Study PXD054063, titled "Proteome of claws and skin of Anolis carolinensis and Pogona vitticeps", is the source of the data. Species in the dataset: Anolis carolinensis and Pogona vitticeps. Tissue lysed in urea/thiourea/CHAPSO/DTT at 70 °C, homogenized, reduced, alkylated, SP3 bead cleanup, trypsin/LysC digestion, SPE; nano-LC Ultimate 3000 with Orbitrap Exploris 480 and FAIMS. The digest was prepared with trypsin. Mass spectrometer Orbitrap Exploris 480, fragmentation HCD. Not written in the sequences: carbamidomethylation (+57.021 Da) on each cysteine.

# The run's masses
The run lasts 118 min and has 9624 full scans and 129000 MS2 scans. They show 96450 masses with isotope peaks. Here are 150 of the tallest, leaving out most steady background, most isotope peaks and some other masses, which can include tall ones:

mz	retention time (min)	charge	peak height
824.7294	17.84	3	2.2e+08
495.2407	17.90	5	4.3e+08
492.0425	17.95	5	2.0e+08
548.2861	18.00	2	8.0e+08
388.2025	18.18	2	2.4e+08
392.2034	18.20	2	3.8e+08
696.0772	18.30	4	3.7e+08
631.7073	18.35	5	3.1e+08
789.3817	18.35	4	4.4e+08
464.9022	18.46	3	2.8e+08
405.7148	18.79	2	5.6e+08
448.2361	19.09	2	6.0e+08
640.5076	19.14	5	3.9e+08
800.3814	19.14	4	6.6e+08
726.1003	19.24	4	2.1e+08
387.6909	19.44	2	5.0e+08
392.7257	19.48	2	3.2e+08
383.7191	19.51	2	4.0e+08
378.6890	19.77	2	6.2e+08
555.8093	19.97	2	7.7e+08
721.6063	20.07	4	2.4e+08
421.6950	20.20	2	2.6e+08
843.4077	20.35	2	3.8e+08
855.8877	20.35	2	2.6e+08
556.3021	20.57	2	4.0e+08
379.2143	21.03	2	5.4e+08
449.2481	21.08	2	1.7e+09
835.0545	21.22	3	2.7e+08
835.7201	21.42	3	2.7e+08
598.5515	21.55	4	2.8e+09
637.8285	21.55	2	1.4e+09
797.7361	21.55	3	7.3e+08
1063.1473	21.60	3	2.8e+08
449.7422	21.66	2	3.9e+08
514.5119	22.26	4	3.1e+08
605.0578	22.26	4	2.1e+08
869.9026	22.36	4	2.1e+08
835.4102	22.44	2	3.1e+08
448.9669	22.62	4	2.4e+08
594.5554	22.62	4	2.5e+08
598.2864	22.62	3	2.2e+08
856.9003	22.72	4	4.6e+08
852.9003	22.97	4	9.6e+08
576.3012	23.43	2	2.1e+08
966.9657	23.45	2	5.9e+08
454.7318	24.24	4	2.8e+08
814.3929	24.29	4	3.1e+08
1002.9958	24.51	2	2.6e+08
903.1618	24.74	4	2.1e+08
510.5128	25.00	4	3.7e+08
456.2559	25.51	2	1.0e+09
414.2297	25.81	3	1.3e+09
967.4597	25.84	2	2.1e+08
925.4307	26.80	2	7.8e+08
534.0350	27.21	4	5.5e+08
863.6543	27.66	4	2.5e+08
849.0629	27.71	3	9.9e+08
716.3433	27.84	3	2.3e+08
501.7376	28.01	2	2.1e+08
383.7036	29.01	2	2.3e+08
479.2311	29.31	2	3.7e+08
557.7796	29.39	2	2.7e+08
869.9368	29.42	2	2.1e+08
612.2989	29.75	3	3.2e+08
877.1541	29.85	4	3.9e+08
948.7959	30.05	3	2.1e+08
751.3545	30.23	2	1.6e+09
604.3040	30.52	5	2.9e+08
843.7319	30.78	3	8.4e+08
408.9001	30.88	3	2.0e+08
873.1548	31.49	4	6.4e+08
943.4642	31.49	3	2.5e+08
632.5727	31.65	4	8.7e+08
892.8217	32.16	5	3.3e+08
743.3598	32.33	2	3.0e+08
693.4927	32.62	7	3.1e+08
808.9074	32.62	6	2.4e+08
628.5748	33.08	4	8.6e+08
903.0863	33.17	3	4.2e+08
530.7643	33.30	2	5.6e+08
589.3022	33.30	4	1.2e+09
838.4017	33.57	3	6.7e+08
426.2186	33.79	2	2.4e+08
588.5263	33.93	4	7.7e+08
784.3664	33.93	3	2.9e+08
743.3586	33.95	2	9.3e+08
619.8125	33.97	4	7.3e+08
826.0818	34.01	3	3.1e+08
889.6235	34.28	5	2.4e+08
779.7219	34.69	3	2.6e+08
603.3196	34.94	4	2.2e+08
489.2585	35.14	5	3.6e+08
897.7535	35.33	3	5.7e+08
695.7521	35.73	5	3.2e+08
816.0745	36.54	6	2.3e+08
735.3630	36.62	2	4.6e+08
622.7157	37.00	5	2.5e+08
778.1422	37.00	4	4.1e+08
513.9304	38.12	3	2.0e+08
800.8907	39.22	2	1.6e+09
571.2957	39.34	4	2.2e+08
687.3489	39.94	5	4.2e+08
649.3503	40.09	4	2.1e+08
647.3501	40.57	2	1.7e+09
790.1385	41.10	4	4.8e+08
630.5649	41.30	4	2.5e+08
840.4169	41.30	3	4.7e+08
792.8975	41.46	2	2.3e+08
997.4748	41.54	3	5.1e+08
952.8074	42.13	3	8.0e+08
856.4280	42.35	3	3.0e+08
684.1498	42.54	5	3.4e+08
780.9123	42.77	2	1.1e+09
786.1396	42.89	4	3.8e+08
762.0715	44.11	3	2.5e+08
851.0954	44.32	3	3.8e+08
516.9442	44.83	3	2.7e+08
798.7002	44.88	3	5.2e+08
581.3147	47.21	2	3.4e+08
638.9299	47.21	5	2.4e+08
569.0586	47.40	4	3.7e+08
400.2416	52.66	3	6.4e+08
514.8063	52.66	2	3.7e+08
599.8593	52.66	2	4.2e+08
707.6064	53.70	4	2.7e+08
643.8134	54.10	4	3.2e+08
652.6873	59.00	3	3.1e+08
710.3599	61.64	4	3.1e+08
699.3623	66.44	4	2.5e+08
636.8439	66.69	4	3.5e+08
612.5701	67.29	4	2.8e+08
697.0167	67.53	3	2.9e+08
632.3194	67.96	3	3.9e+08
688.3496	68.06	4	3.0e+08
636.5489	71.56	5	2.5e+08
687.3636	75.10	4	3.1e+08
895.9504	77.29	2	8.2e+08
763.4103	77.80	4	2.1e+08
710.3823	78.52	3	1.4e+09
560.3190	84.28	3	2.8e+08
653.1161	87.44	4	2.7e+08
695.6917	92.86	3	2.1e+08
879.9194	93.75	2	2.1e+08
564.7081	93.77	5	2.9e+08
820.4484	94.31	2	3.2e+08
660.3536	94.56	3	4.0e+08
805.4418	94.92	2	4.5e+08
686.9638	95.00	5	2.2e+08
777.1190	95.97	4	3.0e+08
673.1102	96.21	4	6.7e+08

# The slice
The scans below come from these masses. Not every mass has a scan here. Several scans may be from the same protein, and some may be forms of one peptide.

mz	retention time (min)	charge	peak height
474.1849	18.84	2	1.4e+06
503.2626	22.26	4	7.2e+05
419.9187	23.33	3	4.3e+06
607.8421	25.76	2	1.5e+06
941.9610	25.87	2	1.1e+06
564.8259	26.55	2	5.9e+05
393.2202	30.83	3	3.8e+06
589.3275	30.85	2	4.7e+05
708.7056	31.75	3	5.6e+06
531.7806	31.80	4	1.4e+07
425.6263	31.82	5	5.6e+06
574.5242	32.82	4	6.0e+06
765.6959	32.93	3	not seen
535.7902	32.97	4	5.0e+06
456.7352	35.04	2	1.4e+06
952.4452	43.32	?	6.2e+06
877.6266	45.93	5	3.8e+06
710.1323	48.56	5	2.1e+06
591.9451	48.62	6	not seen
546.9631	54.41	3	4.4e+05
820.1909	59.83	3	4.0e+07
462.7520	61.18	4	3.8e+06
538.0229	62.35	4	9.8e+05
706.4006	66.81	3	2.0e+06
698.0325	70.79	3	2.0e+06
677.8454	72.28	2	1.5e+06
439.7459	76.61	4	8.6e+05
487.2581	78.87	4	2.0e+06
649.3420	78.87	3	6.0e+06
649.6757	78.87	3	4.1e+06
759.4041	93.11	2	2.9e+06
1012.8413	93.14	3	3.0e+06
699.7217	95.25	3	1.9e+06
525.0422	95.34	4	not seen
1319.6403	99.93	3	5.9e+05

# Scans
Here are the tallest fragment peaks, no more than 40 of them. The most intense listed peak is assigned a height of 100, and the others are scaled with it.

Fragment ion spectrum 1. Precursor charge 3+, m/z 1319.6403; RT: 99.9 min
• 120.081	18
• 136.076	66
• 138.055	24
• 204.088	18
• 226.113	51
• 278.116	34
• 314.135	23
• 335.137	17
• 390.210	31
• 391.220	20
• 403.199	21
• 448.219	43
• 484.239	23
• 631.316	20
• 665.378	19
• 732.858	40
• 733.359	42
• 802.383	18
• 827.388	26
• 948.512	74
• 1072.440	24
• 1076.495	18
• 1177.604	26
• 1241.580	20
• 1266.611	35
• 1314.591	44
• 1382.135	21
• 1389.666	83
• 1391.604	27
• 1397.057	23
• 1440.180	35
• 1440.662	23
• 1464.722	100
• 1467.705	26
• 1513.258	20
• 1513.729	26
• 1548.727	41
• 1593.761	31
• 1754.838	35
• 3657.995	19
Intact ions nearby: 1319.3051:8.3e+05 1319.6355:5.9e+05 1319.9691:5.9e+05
Ions assigned: F immonium at 120.08 | Y immonium at 136.08 | internal YN at 278.12 | internal PDT at 314.14 | internal GYN at 335.14 | y3 at 390.21 | b4 at 448.22 | internal PDTVA at 484.24 | y5 at 665.38 | y12(2+) at 732.86 | y12(2+) iso1 at 733.36 | y7 at 948.51 | b11 at 1177.60 | y12 at 1464.72 | y27(2+) at 1548.73 | y13 at 1593.76 | y31(2+) at 1754.84
Best match: IGYNPDTVAFVPISGWN[Deamidated]GDNMLEPSSNMPWFKGWK selected as M+1
Probability correct: 35%
Runners-up: IGYNPDTVAFVPISGWNGDNMLEPSSNMPWFKGWK selected as M+2 - 10%; IGYNPDTVAFVPISGWNGDN[Deamidated]MLEPSSNMPWFKGWK selected as M+1 - 10%; anything else - 45%

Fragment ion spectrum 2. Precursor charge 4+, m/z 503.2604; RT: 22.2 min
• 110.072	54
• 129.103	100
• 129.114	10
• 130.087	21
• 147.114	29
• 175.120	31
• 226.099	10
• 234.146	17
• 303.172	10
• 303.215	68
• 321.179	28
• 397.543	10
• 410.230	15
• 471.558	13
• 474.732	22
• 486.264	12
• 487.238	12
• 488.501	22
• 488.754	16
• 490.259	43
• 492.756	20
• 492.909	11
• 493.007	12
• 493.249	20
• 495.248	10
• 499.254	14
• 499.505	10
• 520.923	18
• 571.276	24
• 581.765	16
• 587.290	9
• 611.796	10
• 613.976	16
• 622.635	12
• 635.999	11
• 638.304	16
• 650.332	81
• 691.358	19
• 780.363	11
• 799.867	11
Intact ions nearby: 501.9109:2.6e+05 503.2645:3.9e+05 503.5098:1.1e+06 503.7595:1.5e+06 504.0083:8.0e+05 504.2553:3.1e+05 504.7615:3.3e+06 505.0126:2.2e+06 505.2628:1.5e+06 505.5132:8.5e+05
Ions assigned: H immonium at 110.07 | b2(2+) at 129.10 | y1-NH3 at 130.09 | y1 at 147.11 | y2 at 234.15 | y3 at 321.18 | y10(2+) at 581.77 | y6 at 650.33 | b13-NH3(2+) at 780.36
Best match: KKLTDYVCSHQDTLSSK
Probability correct: 90%

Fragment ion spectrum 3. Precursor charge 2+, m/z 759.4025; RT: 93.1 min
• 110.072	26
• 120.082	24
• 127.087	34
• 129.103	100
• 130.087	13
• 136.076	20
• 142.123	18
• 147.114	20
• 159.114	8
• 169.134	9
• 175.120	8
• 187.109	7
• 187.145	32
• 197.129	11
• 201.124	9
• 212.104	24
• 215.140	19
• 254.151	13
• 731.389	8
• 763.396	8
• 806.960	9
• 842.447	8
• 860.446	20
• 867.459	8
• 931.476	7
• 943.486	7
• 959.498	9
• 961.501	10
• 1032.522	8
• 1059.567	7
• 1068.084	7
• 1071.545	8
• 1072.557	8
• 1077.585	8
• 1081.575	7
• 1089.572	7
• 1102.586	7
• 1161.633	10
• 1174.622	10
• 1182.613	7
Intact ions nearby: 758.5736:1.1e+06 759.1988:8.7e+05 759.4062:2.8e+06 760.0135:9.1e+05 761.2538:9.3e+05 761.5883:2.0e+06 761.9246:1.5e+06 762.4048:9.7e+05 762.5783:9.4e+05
Ions assigned: no ion series assigned
Best match: unidentified

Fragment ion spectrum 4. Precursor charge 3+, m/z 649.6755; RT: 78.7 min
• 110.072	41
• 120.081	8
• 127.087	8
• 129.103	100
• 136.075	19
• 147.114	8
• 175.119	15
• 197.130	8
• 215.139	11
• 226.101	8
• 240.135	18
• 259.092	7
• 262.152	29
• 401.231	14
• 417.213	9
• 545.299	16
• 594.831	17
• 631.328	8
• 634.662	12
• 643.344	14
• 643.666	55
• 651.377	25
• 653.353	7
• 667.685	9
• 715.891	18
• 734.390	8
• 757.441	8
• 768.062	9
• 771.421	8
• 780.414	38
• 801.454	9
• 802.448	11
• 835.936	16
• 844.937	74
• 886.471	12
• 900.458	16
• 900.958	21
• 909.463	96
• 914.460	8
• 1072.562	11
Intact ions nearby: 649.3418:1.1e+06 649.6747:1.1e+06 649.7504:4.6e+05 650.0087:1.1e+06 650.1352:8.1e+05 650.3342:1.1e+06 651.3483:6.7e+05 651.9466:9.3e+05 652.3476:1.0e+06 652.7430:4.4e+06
Ions assigned: y1 at 175.12 | b2-H2O at 240.14 | internal EE at 259.09 | y2 at 262.15 | y9(2+) at 545.30 | y10(2+) at 594.83 | precursor-H2O(3+) at 643.34 | precursor-NH3(3+) at 643.67 | y11(2+) at 651.38 | y12(2+) at 715.89 | y6-NH3 at 771.42 | y13(2+) at 780.41 | y14-H2O(2+) at 835.94 | y14(2+) at 844.94 | y15-H2O(2+) at 900.46 | y15-NH3(2+) at 900.96 | y15(2+) at 909.46 | b8 at 914.46 | y9-NH3 at 1072.56
Best match: KEEEELVGLMQRIESR selected as M+1
Probability correct: 99%

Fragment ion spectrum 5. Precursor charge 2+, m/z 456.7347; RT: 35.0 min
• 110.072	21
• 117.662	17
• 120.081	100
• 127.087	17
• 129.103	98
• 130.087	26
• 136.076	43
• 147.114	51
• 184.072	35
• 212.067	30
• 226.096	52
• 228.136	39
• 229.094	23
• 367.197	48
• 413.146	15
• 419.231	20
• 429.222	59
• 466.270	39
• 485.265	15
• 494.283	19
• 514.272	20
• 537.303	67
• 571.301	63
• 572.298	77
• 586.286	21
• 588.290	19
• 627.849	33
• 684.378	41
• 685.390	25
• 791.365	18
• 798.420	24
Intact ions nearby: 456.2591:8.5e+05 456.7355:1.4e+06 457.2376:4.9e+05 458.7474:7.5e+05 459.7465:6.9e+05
Ions assigned: F immonium at 120.08 | y1-H2O at 129.10 | y1-NH3 at 130.09 | Y immonium at 136.08 | y1 at 147.11 | b2-NH3 at 212.07 | internal AVG at 228.14 | b2 at 229.09 | y3 at 367.20 | y4 at 466.27 | y5 at 537.30 | y6 at 684.38 | y7 at 798.42
Best match: NNFAVGYK
Probability correct: 99%

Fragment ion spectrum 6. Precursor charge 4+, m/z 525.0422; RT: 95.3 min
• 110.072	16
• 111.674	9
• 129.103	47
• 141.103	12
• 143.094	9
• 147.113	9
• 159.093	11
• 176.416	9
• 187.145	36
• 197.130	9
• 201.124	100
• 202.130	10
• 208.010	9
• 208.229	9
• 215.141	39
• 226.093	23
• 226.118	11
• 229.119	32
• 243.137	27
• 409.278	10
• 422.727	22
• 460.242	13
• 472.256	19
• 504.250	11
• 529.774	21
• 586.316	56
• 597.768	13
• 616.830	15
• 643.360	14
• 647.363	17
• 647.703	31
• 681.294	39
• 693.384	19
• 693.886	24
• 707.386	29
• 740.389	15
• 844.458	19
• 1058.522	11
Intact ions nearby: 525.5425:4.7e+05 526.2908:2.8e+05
Ions assigned: H immonium at 110.07 | y1-H2O at 129.10 | y1 at 147.11 | internal TL-CO at 187.15 | internal TL-H2O at 197.13 | a2 at 201.12 | a2 iso1 at 202.13 | internal TL at 215.14 | b2 at 229.12 | y6(2+) at 422.73 | y7(2+) at 472.26 | y8(2+) at 529.77 | y9(2+) at 586.32 | y11(2+) at 693.38 | y11(2+) iso1 at 693.89 | y5 at 707.39
Best match: DLLELQTLIDVHFEQRK
Probability correct: 99%

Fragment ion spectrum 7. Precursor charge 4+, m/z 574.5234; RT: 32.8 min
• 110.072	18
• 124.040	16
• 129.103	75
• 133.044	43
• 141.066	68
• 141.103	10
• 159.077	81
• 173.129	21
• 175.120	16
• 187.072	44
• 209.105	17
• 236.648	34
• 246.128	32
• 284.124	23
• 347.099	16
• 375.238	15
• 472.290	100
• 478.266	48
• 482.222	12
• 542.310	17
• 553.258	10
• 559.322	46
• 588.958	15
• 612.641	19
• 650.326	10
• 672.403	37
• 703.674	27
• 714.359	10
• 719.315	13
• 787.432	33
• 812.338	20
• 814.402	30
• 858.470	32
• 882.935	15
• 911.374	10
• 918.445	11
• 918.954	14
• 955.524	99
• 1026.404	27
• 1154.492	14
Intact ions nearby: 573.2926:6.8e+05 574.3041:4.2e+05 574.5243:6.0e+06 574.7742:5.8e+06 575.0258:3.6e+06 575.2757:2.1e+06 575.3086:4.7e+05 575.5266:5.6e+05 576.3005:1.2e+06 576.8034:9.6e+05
Ions assigned: H immonium at 110.07 | C(cam) immonium at 133.04 | a2 at 159.08 | y1 at 175.12 | b2 at 187.07 | internal AH at 209.11 | y4(2+) at 236.65 | internal PAD at 284.12 | b3 at 347.10 | y3 at 375.24 | y4 at 472.29 | y9(2+) at 478.27 | internal CIAH at 482.22 | y10(2+) at 542.31 | y5 at 559.32 | y16(3+) at 588.96 | y17(3+) at 612.64 | y18(3+) at 650.33 | y6 at 672.40 | y19(3+) at 703.67 | y13(2+) at 714.36 | b13(2+) at 719.32 | y7 at 787.43 | b15(2+) at 812.34 | y15(2+) at 814.40 | y8 at 858.47 | y16(2+) at 882.94 | y17(2+) at 918.45 | y17(2+) iso1 at 918.95 | y9 at 955.52
Best match: GECIAHAENDDKPADLSPTVR
Probability correct: 99%

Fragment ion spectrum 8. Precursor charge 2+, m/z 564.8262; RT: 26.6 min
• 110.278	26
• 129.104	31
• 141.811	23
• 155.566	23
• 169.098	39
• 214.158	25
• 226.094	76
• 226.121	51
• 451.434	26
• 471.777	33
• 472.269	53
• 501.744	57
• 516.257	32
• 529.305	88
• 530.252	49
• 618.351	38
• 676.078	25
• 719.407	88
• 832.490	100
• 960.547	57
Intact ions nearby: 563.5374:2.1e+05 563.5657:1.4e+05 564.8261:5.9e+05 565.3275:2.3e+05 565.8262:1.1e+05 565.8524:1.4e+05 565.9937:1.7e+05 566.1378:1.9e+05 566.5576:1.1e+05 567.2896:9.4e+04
Ions assigned: b2 at 169.10 | internal PQ at 226.12 | y8-H2O(2+) at 471.78 | y8-NH3(2+) at 472.27 | y9(2+) at 529.31 | y6 at 719.41 | y7 at 832.49 | y8 at 960.55
Best match: APQLTSDKIR
Probability correct: 95%

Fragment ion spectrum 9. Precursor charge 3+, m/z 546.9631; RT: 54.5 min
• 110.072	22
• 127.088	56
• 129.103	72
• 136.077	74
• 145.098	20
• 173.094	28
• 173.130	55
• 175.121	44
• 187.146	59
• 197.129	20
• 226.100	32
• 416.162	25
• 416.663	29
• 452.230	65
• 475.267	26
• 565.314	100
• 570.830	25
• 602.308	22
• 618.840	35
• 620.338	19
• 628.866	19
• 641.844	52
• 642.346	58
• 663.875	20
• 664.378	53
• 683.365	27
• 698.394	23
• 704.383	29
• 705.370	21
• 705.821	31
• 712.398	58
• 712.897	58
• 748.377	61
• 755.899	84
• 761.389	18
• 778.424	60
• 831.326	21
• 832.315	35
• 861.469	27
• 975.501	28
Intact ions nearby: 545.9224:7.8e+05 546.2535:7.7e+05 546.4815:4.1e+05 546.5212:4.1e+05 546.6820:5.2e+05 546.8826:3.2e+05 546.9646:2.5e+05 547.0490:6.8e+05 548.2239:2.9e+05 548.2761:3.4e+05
Ions assigned: Y immonium at 136.08 | y1 at 175.12 | y3 at 452.23 | y4 at 565.31 | b4-NH3 at 602.31 | y5 at 664.38 | b5 at 748.38 | y6-NH3 at 761.39 | y6 at 778.42 | b6 at 861.47 | b7 at 975.50
Best match: RQK[Carbamyl]YEINVLYNR
Probability correct: 85%
Runners-up: anything else - 15%

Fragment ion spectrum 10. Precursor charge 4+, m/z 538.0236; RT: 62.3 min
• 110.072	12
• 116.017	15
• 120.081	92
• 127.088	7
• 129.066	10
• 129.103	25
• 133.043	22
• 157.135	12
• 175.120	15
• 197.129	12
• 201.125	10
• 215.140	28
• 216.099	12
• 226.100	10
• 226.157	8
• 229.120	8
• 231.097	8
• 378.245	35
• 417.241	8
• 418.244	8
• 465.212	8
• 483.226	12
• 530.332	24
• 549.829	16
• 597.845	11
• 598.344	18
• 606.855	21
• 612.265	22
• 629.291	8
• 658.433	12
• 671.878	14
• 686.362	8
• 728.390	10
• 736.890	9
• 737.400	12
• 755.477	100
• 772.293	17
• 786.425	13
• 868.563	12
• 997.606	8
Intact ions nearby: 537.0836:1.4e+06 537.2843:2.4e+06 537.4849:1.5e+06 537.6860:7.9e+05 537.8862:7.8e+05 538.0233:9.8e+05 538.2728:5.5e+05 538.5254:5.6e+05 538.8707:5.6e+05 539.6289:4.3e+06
Ions assigned: F immonium at 120.08 | C(cam) immonium at 133.04 | y1 at 175.12 | a2 at 216.10 | internal PK at 226.16 | internal TE at 231.10 | y6(2+) at 378.25 | y3 at 417.24 | b4-H2O at 483.23 | y4 at 530.33 | y9(2+) at 549.83 | y10-H2O(2+) at 597.85 | y10-NH3(2+) at 598.34 | y10(2+) at 606.86 | b5-H2O at 612.27 | y5 at 658.43 | y11-NH3(2+) at 671.88 | y6 at 755.48 | b6-H2O at 772.29 | y7 at 868.56 | y8 at 997.61
Best match: ENKEECFNTEIPKLIER
Probability correct: 99%

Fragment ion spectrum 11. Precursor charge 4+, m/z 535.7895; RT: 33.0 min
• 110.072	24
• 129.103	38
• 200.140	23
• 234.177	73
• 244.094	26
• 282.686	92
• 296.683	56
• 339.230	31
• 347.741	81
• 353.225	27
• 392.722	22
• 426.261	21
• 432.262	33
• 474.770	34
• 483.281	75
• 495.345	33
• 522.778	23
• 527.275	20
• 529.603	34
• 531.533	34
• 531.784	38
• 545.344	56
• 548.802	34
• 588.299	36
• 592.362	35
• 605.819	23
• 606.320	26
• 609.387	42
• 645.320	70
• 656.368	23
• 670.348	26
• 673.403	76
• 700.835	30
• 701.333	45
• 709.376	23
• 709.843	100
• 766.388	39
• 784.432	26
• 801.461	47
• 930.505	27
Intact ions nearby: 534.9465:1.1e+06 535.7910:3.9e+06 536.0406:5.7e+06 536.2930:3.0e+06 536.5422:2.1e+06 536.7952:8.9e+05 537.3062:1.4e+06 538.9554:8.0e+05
Ions assigned: y1-H2O at 129.10 | internal EN at 244.09 | b5-NH3(2+) at 296.68 | b6-NH3(2+) at 353.23 | y6-NH3(2+) at 392.72 | b7(2+) at 426.26 | y3 at 432.26 | b8-NH3(2+) at 474.77 | b8(2+) at 483.28 | b4 at 495.35 | y8(2+) at 522.78 | precursor-NH3(4+) at 531.53 | precursor-NH3(4+) iso1 at 531.78 | y4 at 545.34 | b9(2+) at 548.80 | y9(2+) at 588.30 | b5-NH3 at 592.36 | b10(2+) at 605.82 | b10(2+) iso1 at 606.32 | b5 at 609.39 | y10(2+) at 645.32 | b11(2+) at 670.35 | y5 at 673.40 | y11-H2O(2+) at 700.84 | y11-NH3(2+) at 701.33 | y11(2+) at 709.84 | y12(2+) at 766.39 | y6-NH3 at 784.43 | y6 at 801.46 | y7 at 930.51
Best match: RKPLNIENMNEQQLREK
Probability correct: 99%

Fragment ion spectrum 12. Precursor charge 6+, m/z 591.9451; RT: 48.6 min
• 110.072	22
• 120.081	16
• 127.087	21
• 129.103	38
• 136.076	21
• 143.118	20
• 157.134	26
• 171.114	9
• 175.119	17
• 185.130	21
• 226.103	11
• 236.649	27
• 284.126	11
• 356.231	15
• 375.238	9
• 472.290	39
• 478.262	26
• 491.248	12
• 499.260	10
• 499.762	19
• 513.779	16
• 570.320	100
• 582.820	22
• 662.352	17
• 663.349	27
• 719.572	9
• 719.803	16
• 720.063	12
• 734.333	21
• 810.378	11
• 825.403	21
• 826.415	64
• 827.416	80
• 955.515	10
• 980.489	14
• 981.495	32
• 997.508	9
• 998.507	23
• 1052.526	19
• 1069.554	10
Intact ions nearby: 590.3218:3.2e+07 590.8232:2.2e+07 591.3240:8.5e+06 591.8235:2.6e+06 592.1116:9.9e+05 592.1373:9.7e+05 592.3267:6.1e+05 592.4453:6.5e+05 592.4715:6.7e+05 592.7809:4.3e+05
Relative to scan 7, this peptide measures about 1251.56 Da heavier. Shared peaks include that scan's y1, y3, y4, y4(2+), y9 and y9(2+).
Ions assigned: H immonium at 110.07 | y1 at 175.12 | y4(2+) at 236.65 | y3 at 375.24 | y4 at 472.29 | y9(2+) at 478.26 | b12(2+) at 719.80 | y9 at 955.52
Best match: HCCEGPILERGECIAHAENDDKPADLSPTVR
Probability correct: 60%
Runners-up: anything else - 40%

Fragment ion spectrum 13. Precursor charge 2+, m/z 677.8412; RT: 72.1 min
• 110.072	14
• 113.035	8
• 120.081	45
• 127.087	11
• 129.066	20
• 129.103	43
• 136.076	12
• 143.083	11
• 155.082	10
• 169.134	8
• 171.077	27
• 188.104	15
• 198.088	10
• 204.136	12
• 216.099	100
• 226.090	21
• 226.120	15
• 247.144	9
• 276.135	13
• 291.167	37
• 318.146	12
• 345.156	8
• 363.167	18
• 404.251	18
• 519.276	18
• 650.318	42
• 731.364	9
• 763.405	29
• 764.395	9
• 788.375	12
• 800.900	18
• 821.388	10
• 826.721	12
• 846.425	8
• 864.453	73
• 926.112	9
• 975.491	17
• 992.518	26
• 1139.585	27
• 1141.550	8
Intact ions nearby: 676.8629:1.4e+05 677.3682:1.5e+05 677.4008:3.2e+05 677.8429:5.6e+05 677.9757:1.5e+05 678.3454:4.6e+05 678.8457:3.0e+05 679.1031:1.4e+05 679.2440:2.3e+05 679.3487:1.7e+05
Ions assigned: F immonium at 120.08 | y1-H2O at 129.10 | a2 at 188.10 | b2-H2O at 198.09 | y2 at 204.14 | b2 at 216.10 | internal FQ at 276.14 | y3 at 291.17 | b3-H2O at 345.16 | b3 at 363.17 | y4 at 404.25 | y5 at 519.28 | y6 at 650.32 | y7 at 763.41 | y8 at 864.45 | y9-NH3 at 975.49 | y9 at 992.52 | y10 at 1139.59
Best match: TNFQTIMDISGK
Probability correct: 99%

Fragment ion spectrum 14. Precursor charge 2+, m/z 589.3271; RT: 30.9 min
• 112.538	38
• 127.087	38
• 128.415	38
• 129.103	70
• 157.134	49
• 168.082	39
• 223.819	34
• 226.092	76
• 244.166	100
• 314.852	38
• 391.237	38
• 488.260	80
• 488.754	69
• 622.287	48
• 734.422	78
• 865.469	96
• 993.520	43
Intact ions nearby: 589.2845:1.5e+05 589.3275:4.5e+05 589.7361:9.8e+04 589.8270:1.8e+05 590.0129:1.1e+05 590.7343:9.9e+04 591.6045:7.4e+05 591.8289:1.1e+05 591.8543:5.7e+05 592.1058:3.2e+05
Ions assigned: y1-H2O at 129.10 | a2 at 157.13 | y2 at 244.17 | y3 at 391.24 | y8-H2O(2+) at 488.26 | y8-NH3(2+) at 488.75 | y6 at 734.42 | y7 at 865.47 | y8 at 993.52
Best match: IAQMSQKFPK
Probability correct: 99%

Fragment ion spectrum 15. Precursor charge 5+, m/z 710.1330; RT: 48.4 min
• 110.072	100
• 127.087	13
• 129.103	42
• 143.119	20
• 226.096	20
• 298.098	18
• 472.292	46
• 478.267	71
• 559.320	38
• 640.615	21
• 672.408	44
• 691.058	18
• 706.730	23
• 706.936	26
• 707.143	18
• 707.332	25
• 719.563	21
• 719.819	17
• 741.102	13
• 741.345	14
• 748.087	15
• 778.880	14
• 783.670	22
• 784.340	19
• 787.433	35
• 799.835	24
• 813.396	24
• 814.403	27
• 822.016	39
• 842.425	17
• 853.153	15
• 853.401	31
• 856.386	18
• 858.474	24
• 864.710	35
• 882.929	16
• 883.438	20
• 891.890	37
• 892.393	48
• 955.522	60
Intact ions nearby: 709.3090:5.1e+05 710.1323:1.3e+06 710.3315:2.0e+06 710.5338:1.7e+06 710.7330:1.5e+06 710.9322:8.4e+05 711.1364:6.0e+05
Against scan 7, this peptide measures about 1251.56 Da heavier. Shared peaks include that scan's y5, y6, y7, y8, y9, y9(2+), y15(2+) and y16(2+).
Ions assigned: H immonium at 110.07 | b2 at 298.10 | y4 at 472.29 | y9(2+) at 478.27 | y5 at 559.32 | b16(3+) at 640.62 | y6 at 672.41 | precursor-NH3(5+) at 706.73 | precursor-NH3(5+) iso1 at 706.94 | precursor-NH3(5+) iso2 at 707.14 | b12(2+) at 719.82 | y14(2+) at 778.88 | b20(3+) at 783.67 | y7 at 787.43 | b13(2+) at 799.84 | y15(2+) at 814.40 | b21(3+) at 822.02 | b14(2+) at 856.39 | y8 at 858.47 | b22(3+) at 864.71 | y16(2+) at 882.93 | y16(2+) iso1 at 883.44 | b15(2+) at 891.89 | b15(2+) iso1 at 892.39 | y9 at 955.52
Best match: HCCEGPILERGECIAHAENDDKPADLSPTVR
Probability correct: 99%

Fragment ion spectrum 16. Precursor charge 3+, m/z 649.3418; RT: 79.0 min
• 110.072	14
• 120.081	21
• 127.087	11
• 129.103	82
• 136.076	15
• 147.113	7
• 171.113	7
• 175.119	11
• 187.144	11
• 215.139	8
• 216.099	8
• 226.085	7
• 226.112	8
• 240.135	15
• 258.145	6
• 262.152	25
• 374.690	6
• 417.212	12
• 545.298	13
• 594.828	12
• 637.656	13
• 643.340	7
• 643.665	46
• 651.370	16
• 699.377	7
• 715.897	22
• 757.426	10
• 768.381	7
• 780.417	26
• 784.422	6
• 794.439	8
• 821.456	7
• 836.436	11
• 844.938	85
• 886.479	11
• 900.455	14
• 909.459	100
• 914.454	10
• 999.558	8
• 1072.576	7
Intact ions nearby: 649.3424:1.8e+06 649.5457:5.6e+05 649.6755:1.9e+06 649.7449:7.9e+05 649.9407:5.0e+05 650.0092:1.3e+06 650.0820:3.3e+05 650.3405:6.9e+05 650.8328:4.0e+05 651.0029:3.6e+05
Ions assigned: internal GL at 171.11 | y1 at 175.12 | b2-H2O at 240.14 | b2 at 258.15 | y2 at 262.15 | y9(2+) at 545.30 | y10(2+) at 594.83 | precursor-H2O(3+) at 643.34 | precursor-NH3(3+) at 643.67 | y11(2+) at 651.37 | y12(2+) at 715.90 | y13(2+) at 780.42 | y14(2+) at 844.94 | y15-H2O(2+) at 900.46 | y15(2+) at 909.46 | b8 at 914.45
Best match: KEEEELVGLMQRIESR
Probability correct: 99%

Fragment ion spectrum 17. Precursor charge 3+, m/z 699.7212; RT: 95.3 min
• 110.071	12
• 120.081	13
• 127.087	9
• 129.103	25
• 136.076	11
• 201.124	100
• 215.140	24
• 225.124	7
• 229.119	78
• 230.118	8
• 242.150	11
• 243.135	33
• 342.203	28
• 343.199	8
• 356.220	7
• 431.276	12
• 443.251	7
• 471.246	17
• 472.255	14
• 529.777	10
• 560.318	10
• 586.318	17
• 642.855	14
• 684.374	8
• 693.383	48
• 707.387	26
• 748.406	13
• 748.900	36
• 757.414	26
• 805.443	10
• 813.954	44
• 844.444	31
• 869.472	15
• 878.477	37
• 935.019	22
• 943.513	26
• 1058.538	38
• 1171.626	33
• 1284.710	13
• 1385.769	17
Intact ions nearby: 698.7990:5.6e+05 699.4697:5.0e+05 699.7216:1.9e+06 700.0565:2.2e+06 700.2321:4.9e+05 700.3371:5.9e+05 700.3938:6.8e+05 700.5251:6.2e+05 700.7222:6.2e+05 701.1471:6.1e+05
The same neutral mass as scan 6, in a different charge state and at about the same time. The peaks in common include that scan's b2, y5, y7(2+), y8(2+), y9(2+) and y11(2+).
Ions assigned: H immonium at 110.07 | F immonium at 120.08 | y1-H2O at 129.10 | a2 at 201.12 | internal TL at 215.14 | internal LE-H2O at 225.12 | b2 at 229.12 | internal LQ at 242.15 | internal LE at 243.14 | b3 at 342.20 | internal LQT at 343.20 | internal LLE at 356.22 | y3 at 431.28 | a4 at 443.25 | b4 at 471.25 | y7(2+) at 472.26 | y8(2+) at 529.78 | y4 at 560.32 | y9(2+) at 586.32 | y10(2+) at 642.86 | y11-H2O(2+) at 684.37 | y11(2+) at 693.38 | y5 at 707.39 | y12-H2O(2+) at 748.41 | y12-NH3(2+) at 748.90 | y12(2+) at 757.41 | y13-NH3(2+) at 805.44 | y13(2+) at 813.95 | y6 at 844.44 | y14-H2O(2+) at 869.47 | y14(2+) at 878.48 | y15(2+) at 935.02 | y7 at 943.51 | y8 at 1058.54 | y9 at 1171.63 | y10 at 1284.71 | y11 at 1385.77
Best match: DLLELQTLIDVHFEQRK
Probability correct: 99%

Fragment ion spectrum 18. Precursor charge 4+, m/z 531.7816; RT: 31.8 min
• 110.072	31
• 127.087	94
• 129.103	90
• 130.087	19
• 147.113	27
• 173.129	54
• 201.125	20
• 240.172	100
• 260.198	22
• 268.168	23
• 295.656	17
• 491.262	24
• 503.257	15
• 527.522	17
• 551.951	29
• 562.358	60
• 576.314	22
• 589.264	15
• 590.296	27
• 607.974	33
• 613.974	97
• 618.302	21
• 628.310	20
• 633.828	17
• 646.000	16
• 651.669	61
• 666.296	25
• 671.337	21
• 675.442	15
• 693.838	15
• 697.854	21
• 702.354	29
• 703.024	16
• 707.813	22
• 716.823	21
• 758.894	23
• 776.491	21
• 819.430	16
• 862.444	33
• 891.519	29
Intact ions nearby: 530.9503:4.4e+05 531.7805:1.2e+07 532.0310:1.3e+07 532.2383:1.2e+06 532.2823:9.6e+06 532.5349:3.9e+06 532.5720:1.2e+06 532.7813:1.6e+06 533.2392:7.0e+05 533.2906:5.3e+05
Ions assigned: H immonium at 110.07 | y1-H2O at 129.10 | y1-NH3 at 130.09 | y1 at 147.11 | y2 at 260.20 | y5 at 562.36 | y6 at 675.44 | y12-NH3(2+) at 693.84 | y12(2+) at 702.35 | y7 at 776.49 | y8 at 891.52
Best match: KLTDYVCSHQDTLSSKLK selected as M+1
Probability correct: 90%

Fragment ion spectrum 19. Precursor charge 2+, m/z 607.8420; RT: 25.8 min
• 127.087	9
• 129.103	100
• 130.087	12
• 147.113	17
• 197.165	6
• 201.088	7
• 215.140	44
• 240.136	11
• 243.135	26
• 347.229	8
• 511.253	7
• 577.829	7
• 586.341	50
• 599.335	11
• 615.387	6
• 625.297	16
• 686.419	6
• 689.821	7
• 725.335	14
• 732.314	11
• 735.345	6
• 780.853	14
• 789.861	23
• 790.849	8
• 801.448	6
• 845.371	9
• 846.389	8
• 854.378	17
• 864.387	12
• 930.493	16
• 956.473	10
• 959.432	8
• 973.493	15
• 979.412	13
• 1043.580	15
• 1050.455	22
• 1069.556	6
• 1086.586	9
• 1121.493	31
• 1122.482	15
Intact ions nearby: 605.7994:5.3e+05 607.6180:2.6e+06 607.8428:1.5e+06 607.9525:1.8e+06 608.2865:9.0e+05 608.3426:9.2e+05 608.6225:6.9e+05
Ions assigned: y1-H2O at 129.10 | y1-NH3 at 130.09 | y1 at 147.11 | y3 at 347.23 | b4-H2O at 511.25 | precursor-NH3(2+) at 599.34 | b5-H2O at 625.30 | y6 at 686.42 | y7 at 801.45 | y8 at 930.49 | y9 at 1043.58
Best match: K[Carbamyl]LEDNPKSLK
Probability correct: 30%
Runners-up: anything else - 70%

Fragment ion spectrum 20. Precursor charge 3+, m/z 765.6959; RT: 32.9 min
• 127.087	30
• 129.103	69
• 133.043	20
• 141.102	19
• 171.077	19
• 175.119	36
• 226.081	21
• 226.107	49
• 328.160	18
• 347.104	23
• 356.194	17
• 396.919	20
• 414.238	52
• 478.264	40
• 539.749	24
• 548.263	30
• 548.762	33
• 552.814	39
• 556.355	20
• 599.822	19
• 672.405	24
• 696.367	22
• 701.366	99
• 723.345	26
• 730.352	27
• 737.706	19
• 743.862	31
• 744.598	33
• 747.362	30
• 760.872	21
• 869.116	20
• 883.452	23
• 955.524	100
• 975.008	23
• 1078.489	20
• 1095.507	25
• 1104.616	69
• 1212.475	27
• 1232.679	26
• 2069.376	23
Same neutral mass as scan 7, at another charge and at about the same time. Shared peaks include scan 7's b3, y1, y6, y9 and y9(2+).
Ions assigned: C(cam) immonium at 133.04 | y1 at 175.12 | b3 at 347.10 | y9(2+) at 478.26 | y11(2+) at 599.82 | y6 at 672.41 | y9 at 955.52 | y18(2+) at 975.01 | b11 at 1212.48
Best match: GECIAHAENDDKPADLSPTVR
Probability correct: 90%

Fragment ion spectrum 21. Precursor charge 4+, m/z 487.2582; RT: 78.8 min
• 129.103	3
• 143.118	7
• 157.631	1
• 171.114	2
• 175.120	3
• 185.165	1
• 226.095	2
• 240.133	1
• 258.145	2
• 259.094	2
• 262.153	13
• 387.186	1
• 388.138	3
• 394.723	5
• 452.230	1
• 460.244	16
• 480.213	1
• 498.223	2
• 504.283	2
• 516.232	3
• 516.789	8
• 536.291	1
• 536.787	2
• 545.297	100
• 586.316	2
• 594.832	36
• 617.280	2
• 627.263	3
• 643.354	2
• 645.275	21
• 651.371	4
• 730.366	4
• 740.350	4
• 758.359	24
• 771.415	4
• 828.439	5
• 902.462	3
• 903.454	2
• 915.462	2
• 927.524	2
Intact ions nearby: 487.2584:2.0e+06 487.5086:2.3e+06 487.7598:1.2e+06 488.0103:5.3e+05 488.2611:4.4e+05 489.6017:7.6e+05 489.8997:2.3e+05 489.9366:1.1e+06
Same neutral mass as scan 16, in a different charge state and at about the same time. Recurring here: that scan's b2, y1, y2, y9(2+), y10(2+) and y11(2+).
Ions assigned: internal GL-CO at 143.12 | internal GL at 171.11 | y1 at 175.12 | b2-H2O at 240.13 | b2 at 258.15 | internal EE at 259.09 | y2 at 262.15 | b3 at 387.19 | internal EEE at 388.14 | y6(2+) at 394.72 | y7(2+) at 460.24 | b4-H2O at 498.22 | y4 at 504.28 | b4 at 516.23 | y8(2+) at 516.79 | y9-H2O(2+) at 536.29 | y9-NH3(2+) at 536.79 | y9(2+) at 545.30 | y10-NH3(2+) at 586.32 | y10(2+) at 594.83 | a5 at 617.28 | b5-H2O at 627.26 | y5-NH3 at 643.35 | b5 at 645.28 | y11(2+) at 651.37 | a6 at 730.37 | b6-H2O at 740.35 | b6 at 758.36 | y6-NH3 at 771.42 | y7-NH3 at 902.46
Best match: KEEEELVGLMQRIESR
Probability correct: 99%

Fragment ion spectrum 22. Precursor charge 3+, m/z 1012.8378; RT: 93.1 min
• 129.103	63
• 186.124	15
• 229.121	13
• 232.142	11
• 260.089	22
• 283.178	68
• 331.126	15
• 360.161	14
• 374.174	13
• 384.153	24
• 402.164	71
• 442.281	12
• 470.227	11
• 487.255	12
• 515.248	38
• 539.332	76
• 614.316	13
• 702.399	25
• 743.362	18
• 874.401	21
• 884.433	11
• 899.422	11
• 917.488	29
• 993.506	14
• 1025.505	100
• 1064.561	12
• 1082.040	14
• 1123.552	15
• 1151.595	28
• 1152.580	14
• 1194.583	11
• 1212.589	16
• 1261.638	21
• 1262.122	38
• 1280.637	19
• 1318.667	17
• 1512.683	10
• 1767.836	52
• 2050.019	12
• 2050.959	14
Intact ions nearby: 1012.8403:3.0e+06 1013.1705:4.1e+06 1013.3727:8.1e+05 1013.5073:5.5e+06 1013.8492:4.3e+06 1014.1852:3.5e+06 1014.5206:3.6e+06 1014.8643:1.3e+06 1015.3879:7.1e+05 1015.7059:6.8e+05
Ions assigned: internal GK at 186.12 | internal VE at 229.12 | y2 at 232.14 | b3 at 260.09 | internal PGK at 283.18 | b4 at 331.13 | internal VEM at 360.16 | internal EMI at 374.17 | b5-H2O at 384.15 | b5 at 402.16 | y4 at 442.28 | a6 at 487.26 | b6 at 515.25 | y5 at 539.33 | b7 at 614.32 | y6 at 702.40 | b8 at 743.36 | b9 at 874.40 | y8 at 917.49 | y18(2+) at 1025.51 | y9 at 1064.56 | y19(2+) at 1082.04 | b12-H2O at 1123.55 | y10 at 1151.60 | y22(2+) at 1261.64 | y11 at 1280.64 | y15 at 1767.84 | y18 at 2050.02
Best match: SGDAAIVEMIPGKPMCVESFSQYPPLGR
Probability correct: 90%

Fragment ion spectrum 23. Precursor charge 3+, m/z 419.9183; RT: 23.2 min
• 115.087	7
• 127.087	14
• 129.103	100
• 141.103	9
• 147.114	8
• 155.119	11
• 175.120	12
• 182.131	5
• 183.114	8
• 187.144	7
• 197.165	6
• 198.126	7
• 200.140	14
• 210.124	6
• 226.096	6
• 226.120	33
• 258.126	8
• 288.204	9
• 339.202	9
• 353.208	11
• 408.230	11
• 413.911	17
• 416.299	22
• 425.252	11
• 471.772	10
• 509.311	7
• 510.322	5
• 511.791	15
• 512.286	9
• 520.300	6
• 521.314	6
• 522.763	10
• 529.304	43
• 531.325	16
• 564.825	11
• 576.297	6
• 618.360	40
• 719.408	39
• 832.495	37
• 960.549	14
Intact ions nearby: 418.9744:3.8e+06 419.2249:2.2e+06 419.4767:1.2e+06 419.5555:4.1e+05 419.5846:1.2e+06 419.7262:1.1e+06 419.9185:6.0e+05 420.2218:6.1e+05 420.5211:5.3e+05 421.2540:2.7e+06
Ions assigned: y1 at 175.12 | b2-H2O at 182.13 | b2-NH3 at 183.11 | internal PQ-CO at 198.13 | b2 at 200.14 | internal PQ at 226.12 | y2 at 288.20 | internal PQL at 339.20 | y9(3+) at 353.21 | b4-NH3 at 408.23 | precursor-NH3(3+) at 413.91 | y3 at 416.30 | b4 at 425.25 | y8-H2O(2+) at 471.77 | y9-H2O(2+) at 520.30 | b5-NH3 at 521.31 | y9(2+) at 529.30 | y4 at 531.33 | y10(2+) at 564.83 | y5 at 618.36 | y6 at 719.41 | y7 at 832.50 | y8 at 960.55
Best match: KAPQLTSDKIR selected as M+1
Probability correct: 99%

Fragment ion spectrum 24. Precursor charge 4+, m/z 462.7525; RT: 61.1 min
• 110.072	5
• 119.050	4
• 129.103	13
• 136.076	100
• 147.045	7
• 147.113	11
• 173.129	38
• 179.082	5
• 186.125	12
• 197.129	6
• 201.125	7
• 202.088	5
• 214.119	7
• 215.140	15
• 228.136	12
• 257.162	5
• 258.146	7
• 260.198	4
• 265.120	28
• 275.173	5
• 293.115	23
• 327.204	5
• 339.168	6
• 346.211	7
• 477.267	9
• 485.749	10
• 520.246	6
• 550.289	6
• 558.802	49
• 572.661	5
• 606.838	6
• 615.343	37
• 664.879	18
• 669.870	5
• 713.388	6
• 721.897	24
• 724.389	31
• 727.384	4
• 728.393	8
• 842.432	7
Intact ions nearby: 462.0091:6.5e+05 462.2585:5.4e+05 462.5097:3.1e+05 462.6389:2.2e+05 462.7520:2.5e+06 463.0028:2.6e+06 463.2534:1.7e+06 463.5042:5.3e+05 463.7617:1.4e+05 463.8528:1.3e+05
Ions assigned: H immonium at 110.07 | y1-H2O at 129.10 | Y immonium at 136.08 | y1 at 147.11 | internal IS-CO at 173.13 | internal NV-CO at 186.13 | internal IS at 201.13 | internal NV at 214.12 | internal IN at 228.14 | y2-H2O at 257.16 | y2-NH3 at 258.15 | a2 at 265.12 | y2 at 275.17 | b2 at 293.12 | internal INV at 327.20 | y3 at 346.21 | y8(2+) at 477.27 | b4 at 520.25 | y9-NH3(2+) at 550.29 | y9(2+) at 558.80 | y10(2+) at 615.34 | y11(2+) at 664.88 | y12-NH3(2+) at 713.39 | y12(2+) at 721.90 | b14-H2O(2+) at 842.43
Best match: YEINVLYNRISHAQK
Probability correct: 99%

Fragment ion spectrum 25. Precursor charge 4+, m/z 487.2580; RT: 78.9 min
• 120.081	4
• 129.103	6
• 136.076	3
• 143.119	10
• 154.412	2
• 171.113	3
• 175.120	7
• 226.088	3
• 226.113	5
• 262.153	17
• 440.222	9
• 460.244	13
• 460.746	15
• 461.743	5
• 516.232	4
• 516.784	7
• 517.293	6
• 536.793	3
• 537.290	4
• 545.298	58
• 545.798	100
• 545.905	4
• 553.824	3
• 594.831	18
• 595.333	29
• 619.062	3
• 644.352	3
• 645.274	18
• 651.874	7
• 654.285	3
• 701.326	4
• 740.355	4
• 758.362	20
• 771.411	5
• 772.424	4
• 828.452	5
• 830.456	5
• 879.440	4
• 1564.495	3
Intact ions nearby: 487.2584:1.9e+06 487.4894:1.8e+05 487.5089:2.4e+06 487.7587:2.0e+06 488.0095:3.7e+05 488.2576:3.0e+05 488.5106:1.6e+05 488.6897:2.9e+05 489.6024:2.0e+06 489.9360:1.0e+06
The same neutral mass as scan 16, in a different charge state and at about the same time. Shared peaks include scan 16's y1, y2, y9(2+) and y10(2+).
Ions assigned: y1 at 175.12 | y2 at 262.15 | y7(2+) at 460.24 | y7(2+) iso1 at 460.75 | b4 at 516.23 | y8(2+) at 516.78 | y9(2+) at 545.30 | y10(2+) at 594.83 | b5 at 645.27 | b6-H2O at 740.36 | b6 at 758.36 | y6-NH3 at 771.41
Best match: KEEEELVGLMQRIESR
Probability correct: 99%

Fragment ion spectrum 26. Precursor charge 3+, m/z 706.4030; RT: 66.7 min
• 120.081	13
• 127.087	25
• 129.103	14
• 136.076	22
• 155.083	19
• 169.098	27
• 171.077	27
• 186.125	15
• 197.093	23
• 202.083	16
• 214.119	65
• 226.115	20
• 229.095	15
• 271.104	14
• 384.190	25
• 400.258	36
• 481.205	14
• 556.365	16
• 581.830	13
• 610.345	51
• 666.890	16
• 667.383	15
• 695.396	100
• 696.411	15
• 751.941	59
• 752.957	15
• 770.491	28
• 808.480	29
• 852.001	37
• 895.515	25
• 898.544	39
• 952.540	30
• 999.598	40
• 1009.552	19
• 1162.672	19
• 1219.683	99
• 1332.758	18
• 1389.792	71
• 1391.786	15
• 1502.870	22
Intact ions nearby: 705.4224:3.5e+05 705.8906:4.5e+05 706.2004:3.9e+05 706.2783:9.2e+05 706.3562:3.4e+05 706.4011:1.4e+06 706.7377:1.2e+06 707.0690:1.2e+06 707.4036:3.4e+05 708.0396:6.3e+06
Ions assigned: internal PG-CO at 127.09 | y1-H2O at 129.10 | Y immonium at 136.08 | internal PG at 155.08 | a2 at 186.13 | b2-NH3 at 197.09 | internal NS at 202.08 | b2 at 214.12 | internal NN at 229.10 | y4 at 400.26 | y5 at 556.37 | y10(2+) at 581.83 | y11(2+) at 610.35 | y12(2+) at 666.89 | y13(2+) at 695.40 | y14(2+) at 751.94 | y7 at 770.49 | y15(2+) at 808.48 | y16(2+) at 852.00 | y17(2+) at 895.52 | y8 at 898.54 | y18(2+) at 952.54 | y9 at 999.60 | y19(2+) at 1009.55 | y10 at 1162.67 | y11 at 1219.68 | y12 at 1332.76 | y13 at 1389.79 | y14 at 1502.87
Best match: VNNSSLIGIGYTQTLRPGVK
Probability correct: 99%

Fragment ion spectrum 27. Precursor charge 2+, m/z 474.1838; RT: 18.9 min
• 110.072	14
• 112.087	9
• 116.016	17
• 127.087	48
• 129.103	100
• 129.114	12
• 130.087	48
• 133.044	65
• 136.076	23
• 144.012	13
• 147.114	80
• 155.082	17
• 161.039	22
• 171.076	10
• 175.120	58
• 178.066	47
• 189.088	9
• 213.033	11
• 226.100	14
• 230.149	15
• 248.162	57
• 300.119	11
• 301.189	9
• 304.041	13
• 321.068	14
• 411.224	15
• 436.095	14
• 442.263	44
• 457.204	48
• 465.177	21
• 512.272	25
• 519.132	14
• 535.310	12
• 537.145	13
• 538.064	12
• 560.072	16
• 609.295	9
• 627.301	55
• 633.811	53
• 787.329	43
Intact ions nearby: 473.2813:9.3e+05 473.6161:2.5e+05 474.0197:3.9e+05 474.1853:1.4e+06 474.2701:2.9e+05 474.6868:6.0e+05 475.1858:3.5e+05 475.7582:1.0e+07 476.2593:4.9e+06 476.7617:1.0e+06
Ions assigned: y1-H2O at 129.10 | y1-NH3 at 130.09 | a1 at 133.04 | Y immonium at 136.08 | y1 at 147.11 | y2-H2O at 230.15 | y2 at 248.16 | b2 at 321.07 | y3 at 411.22 | b3 at 436.10 | precursor-H2O(2+) at 465.18 | y4 at 512.27 | b4-H2O at 519.13 | b4 at 537.15 | y5-H2O at 609.30 | y5 at 627.30 | y6 at 787.33
Best match: CCDTYTK
Probability correct: 99%

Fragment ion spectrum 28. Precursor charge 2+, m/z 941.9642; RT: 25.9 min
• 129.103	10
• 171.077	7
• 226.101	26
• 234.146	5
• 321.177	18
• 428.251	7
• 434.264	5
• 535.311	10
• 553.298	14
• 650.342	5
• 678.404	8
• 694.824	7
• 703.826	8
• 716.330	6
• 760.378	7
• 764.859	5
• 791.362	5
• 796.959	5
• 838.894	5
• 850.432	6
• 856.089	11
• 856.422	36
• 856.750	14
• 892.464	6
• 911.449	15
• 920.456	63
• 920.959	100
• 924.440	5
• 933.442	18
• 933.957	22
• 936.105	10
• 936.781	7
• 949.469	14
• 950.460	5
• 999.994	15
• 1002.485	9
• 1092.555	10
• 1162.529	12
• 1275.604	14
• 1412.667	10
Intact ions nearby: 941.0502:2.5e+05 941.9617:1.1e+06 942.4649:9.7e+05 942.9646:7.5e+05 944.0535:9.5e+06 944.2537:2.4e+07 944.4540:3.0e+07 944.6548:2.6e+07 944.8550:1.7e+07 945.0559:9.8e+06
Ions assigned: y1-H2O at 129.10 | y2 at 234.15 | y3 at 321.18 | y4 at 434.26 | y5 at 535.31 | y6 at 650.34 | y12-H2O(2+) at 703.83 | y7-H2O at 760.38 | y9 at 1002.49 | y10 at 1162.53
Best match: KLTDYVCSHQDTLSSK selected as M+1
Probability correct: 90%

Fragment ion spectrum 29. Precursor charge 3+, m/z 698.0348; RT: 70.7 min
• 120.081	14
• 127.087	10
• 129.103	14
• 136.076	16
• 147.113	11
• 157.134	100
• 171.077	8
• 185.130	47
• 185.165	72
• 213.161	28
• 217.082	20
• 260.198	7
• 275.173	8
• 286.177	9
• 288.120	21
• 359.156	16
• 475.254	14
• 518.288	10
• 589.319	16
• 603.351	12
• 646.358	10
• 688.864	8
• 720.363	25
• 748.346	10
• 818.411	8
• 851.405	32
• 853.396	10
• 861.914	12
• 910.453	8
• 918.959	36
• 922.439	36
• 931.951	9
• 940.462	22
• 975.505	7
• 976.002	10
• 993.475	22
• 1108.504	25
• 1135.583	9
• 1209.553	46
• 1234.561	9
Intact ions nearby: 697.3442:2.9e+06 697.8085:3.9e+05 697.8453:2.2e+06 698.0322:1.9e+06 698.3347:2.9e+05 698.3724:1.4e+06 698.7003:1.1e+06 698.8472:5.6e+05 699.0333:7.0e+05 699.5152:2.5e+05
Ions assigned: no ion series assigned
Best match: not identified

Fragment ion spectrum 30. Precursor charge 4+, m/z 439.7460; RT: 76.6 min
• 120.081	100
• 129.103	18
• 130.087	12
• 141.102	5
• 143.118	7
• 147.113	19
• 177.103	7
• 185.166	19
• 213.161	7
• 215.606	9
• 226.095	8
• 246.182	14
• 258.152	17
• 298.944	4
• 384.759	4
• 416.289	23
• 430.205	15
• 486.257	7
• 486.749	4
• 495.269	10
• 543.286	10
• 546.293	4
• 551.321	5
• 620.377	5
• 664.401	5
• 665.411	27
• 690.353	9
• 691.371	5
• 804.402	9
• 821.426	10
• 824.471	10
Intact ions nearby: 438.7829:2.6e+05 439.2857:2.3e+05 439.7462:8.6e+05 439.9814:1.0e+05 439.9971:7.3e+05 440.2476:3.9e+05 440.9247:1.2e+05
Ions assigned: F immonium at 120.08 | y1-H2O at 129.10 | y1-NH3 at 130.09 | y1 at 147.11 | internal LV-CO at 185.17 | internal LV at 213.16 | b4(2+) at 215.61 | y2 at 246.18 | y4 at 416.29 | b4 at 430.21 | b9-H2O(2+) at 486.26 | b9-NH3(2+) at 486.75 | b9(2+) at 495.27 | b5 at 543.29 | y6 at 620.38 | b6 at 690.35 | b7 at 804.40 | y8 at 824.47
Best match: SARDIFNKGFGFGLVK
Probability correct: 99%

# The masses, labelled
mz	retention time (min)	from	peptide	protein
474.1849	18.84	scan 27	CCDTYTK	Alpha-fetoprotein-like (A0A6J0VBV3)
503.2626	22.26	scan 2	KKLTDYVCSHQDTLSSK	Alpha-fetoprotein-like (A0A6J0VBV3)
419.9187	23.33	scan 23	KAPQLTSDKIR selected as M+1	Alpha-fetoprotein-like (A0A6J0VBV3)
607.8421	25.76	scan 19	K[Carbamyl]LEDNPKSLK (only a guess)	EEF1A2, if the peptide is right
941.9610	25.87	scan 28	KLTDYVCSHQDTLSSK selected as M+1	Alpha-fetoprotein-like (A0A6J0VBV3)
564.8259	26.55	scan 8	APQLTSDKIR	Alpha-fetoprotein-like (A0A6J0VBV3)
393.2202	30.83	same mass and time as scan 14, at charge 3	IAQMSQKFPK	Alpha-fetoprotein-like (A0A6J0VBV3)
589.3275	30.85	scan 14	IAQMSQKFPK	Alpha-fetoprotein-like (A0A6J0VBV3)
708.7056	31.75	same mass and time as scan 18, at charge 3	KLTDYVCSHQDTLSSKLK selected as M+1	Alpha-fetoprotein-like (A0A6J0VBV3)
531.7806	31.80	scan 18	KLTDYVCSHQDTLSSKLK selected as M+1	Alpha-fetoprotein-like (A0A6J0VBV3)
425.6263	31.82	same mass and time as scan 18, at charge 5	KLTDYVCSHQDTLSSKLK selected as M+1	Alpha-fetoprotein-like (A0A6J0VBV3)
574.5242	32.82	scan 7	GECIAHAENDDKPADLSPTVR	Alpha-fetoprotein-like (A0A6J0VBV3)
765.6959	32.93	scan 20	GECIAHAENDDKPADLSPTVR	Alpha-fetoprotein-like (A0A6J0VBV3)
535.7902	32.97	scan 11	RKPLNIENMNEQQLREK	TNNT1
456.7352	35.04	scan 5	NNFAVGYK	VDAC2
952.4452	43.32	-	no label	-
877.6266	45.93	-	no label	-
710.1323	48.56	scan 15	HCCEGPILERGECIAHAENDDKPADLSPTVR	Alpha-fetoprotein-like (A0A6J0VBV3)
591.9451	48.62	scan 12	HCCEGPILERGECIAHAENDDKPADLSPTVR (uncertain)	Alpha-fetoprotein-like (A0A6J0VBV3), if the peptide is right
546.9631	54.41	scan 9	RQK[Carbamyl]YEINVLYNR	TNNT1
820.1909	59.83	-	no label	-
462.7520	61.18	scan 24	YEINVLYNRISHAQK	TNNT1
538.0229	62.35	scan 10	ENKEECFNTEIPKLIER	Alpha-fetoprotein-like (A0A6J0VBV3)
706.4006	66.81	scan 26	VNNSSLIGIGYTQTLRPGVK	VDAC2
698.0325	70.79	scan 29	no label	-
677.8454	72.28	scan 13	TNFQTIMDISGK	Alpha-fetoprotein-like (A0A6J0VBV3)
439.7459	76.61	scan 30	SARDIFNKGFGFGLVK	VDAC2
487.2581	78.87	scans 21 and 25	KEEEELVGLMQRIESR	TNNT1
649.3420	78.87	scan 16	KEEEELVGLMQRIESR	TNNT1
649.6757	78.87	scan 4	KEEEELVGLMQRIESR selected as M+1	TNNT1
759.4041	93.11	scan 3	no label	-
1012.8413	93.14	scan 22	SGDAAIVEMIPGKPMCVESFSQYPPLGR	EEF1A2
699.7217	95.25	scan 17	DLLELQTLIDVHFEQRK	TNNT1
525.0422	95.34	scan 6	DLLELQTLIDVHFEQRK	TNNT1
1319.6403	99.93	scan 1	IGYNPDTVAFVPISGWN[Deamidated]GDNMLEPSSNMPWFKGWK selected as M+1 (only a guess)	a variant or close relative of EEF1A2, if the peptide is right

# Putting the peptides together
- Scans 2, 7, 8, 10, 13, 14, 15, 18, 20, 23, 27 and 28: 11 peptides of Alpha-fetoprotein-like (LOC110089939, A0A6J0VBV3). These scans cover residues 243-264, 285-334, 441-451, 503-509 and 588-604 of its 612 residues. Scan 12 may belong here too.
- Scans 4, 6, 9, 11, 16, 17, 21, 24 and 25: 5 peptides of Troponin T, slow skeletal muscle (TNNT1, A0ABM5GQ14). These scans cover residues 66-98, 182-198 and 222-239 of its 254 residues.
- Scans 5, 26 and 30: 3 peptides of Non-selective voltage-gated ion channel VDAC2 (VDAC2, A0A6J0TT98). These scans cover residues 50-65, 204-211 and 274-293 of its 320 residues.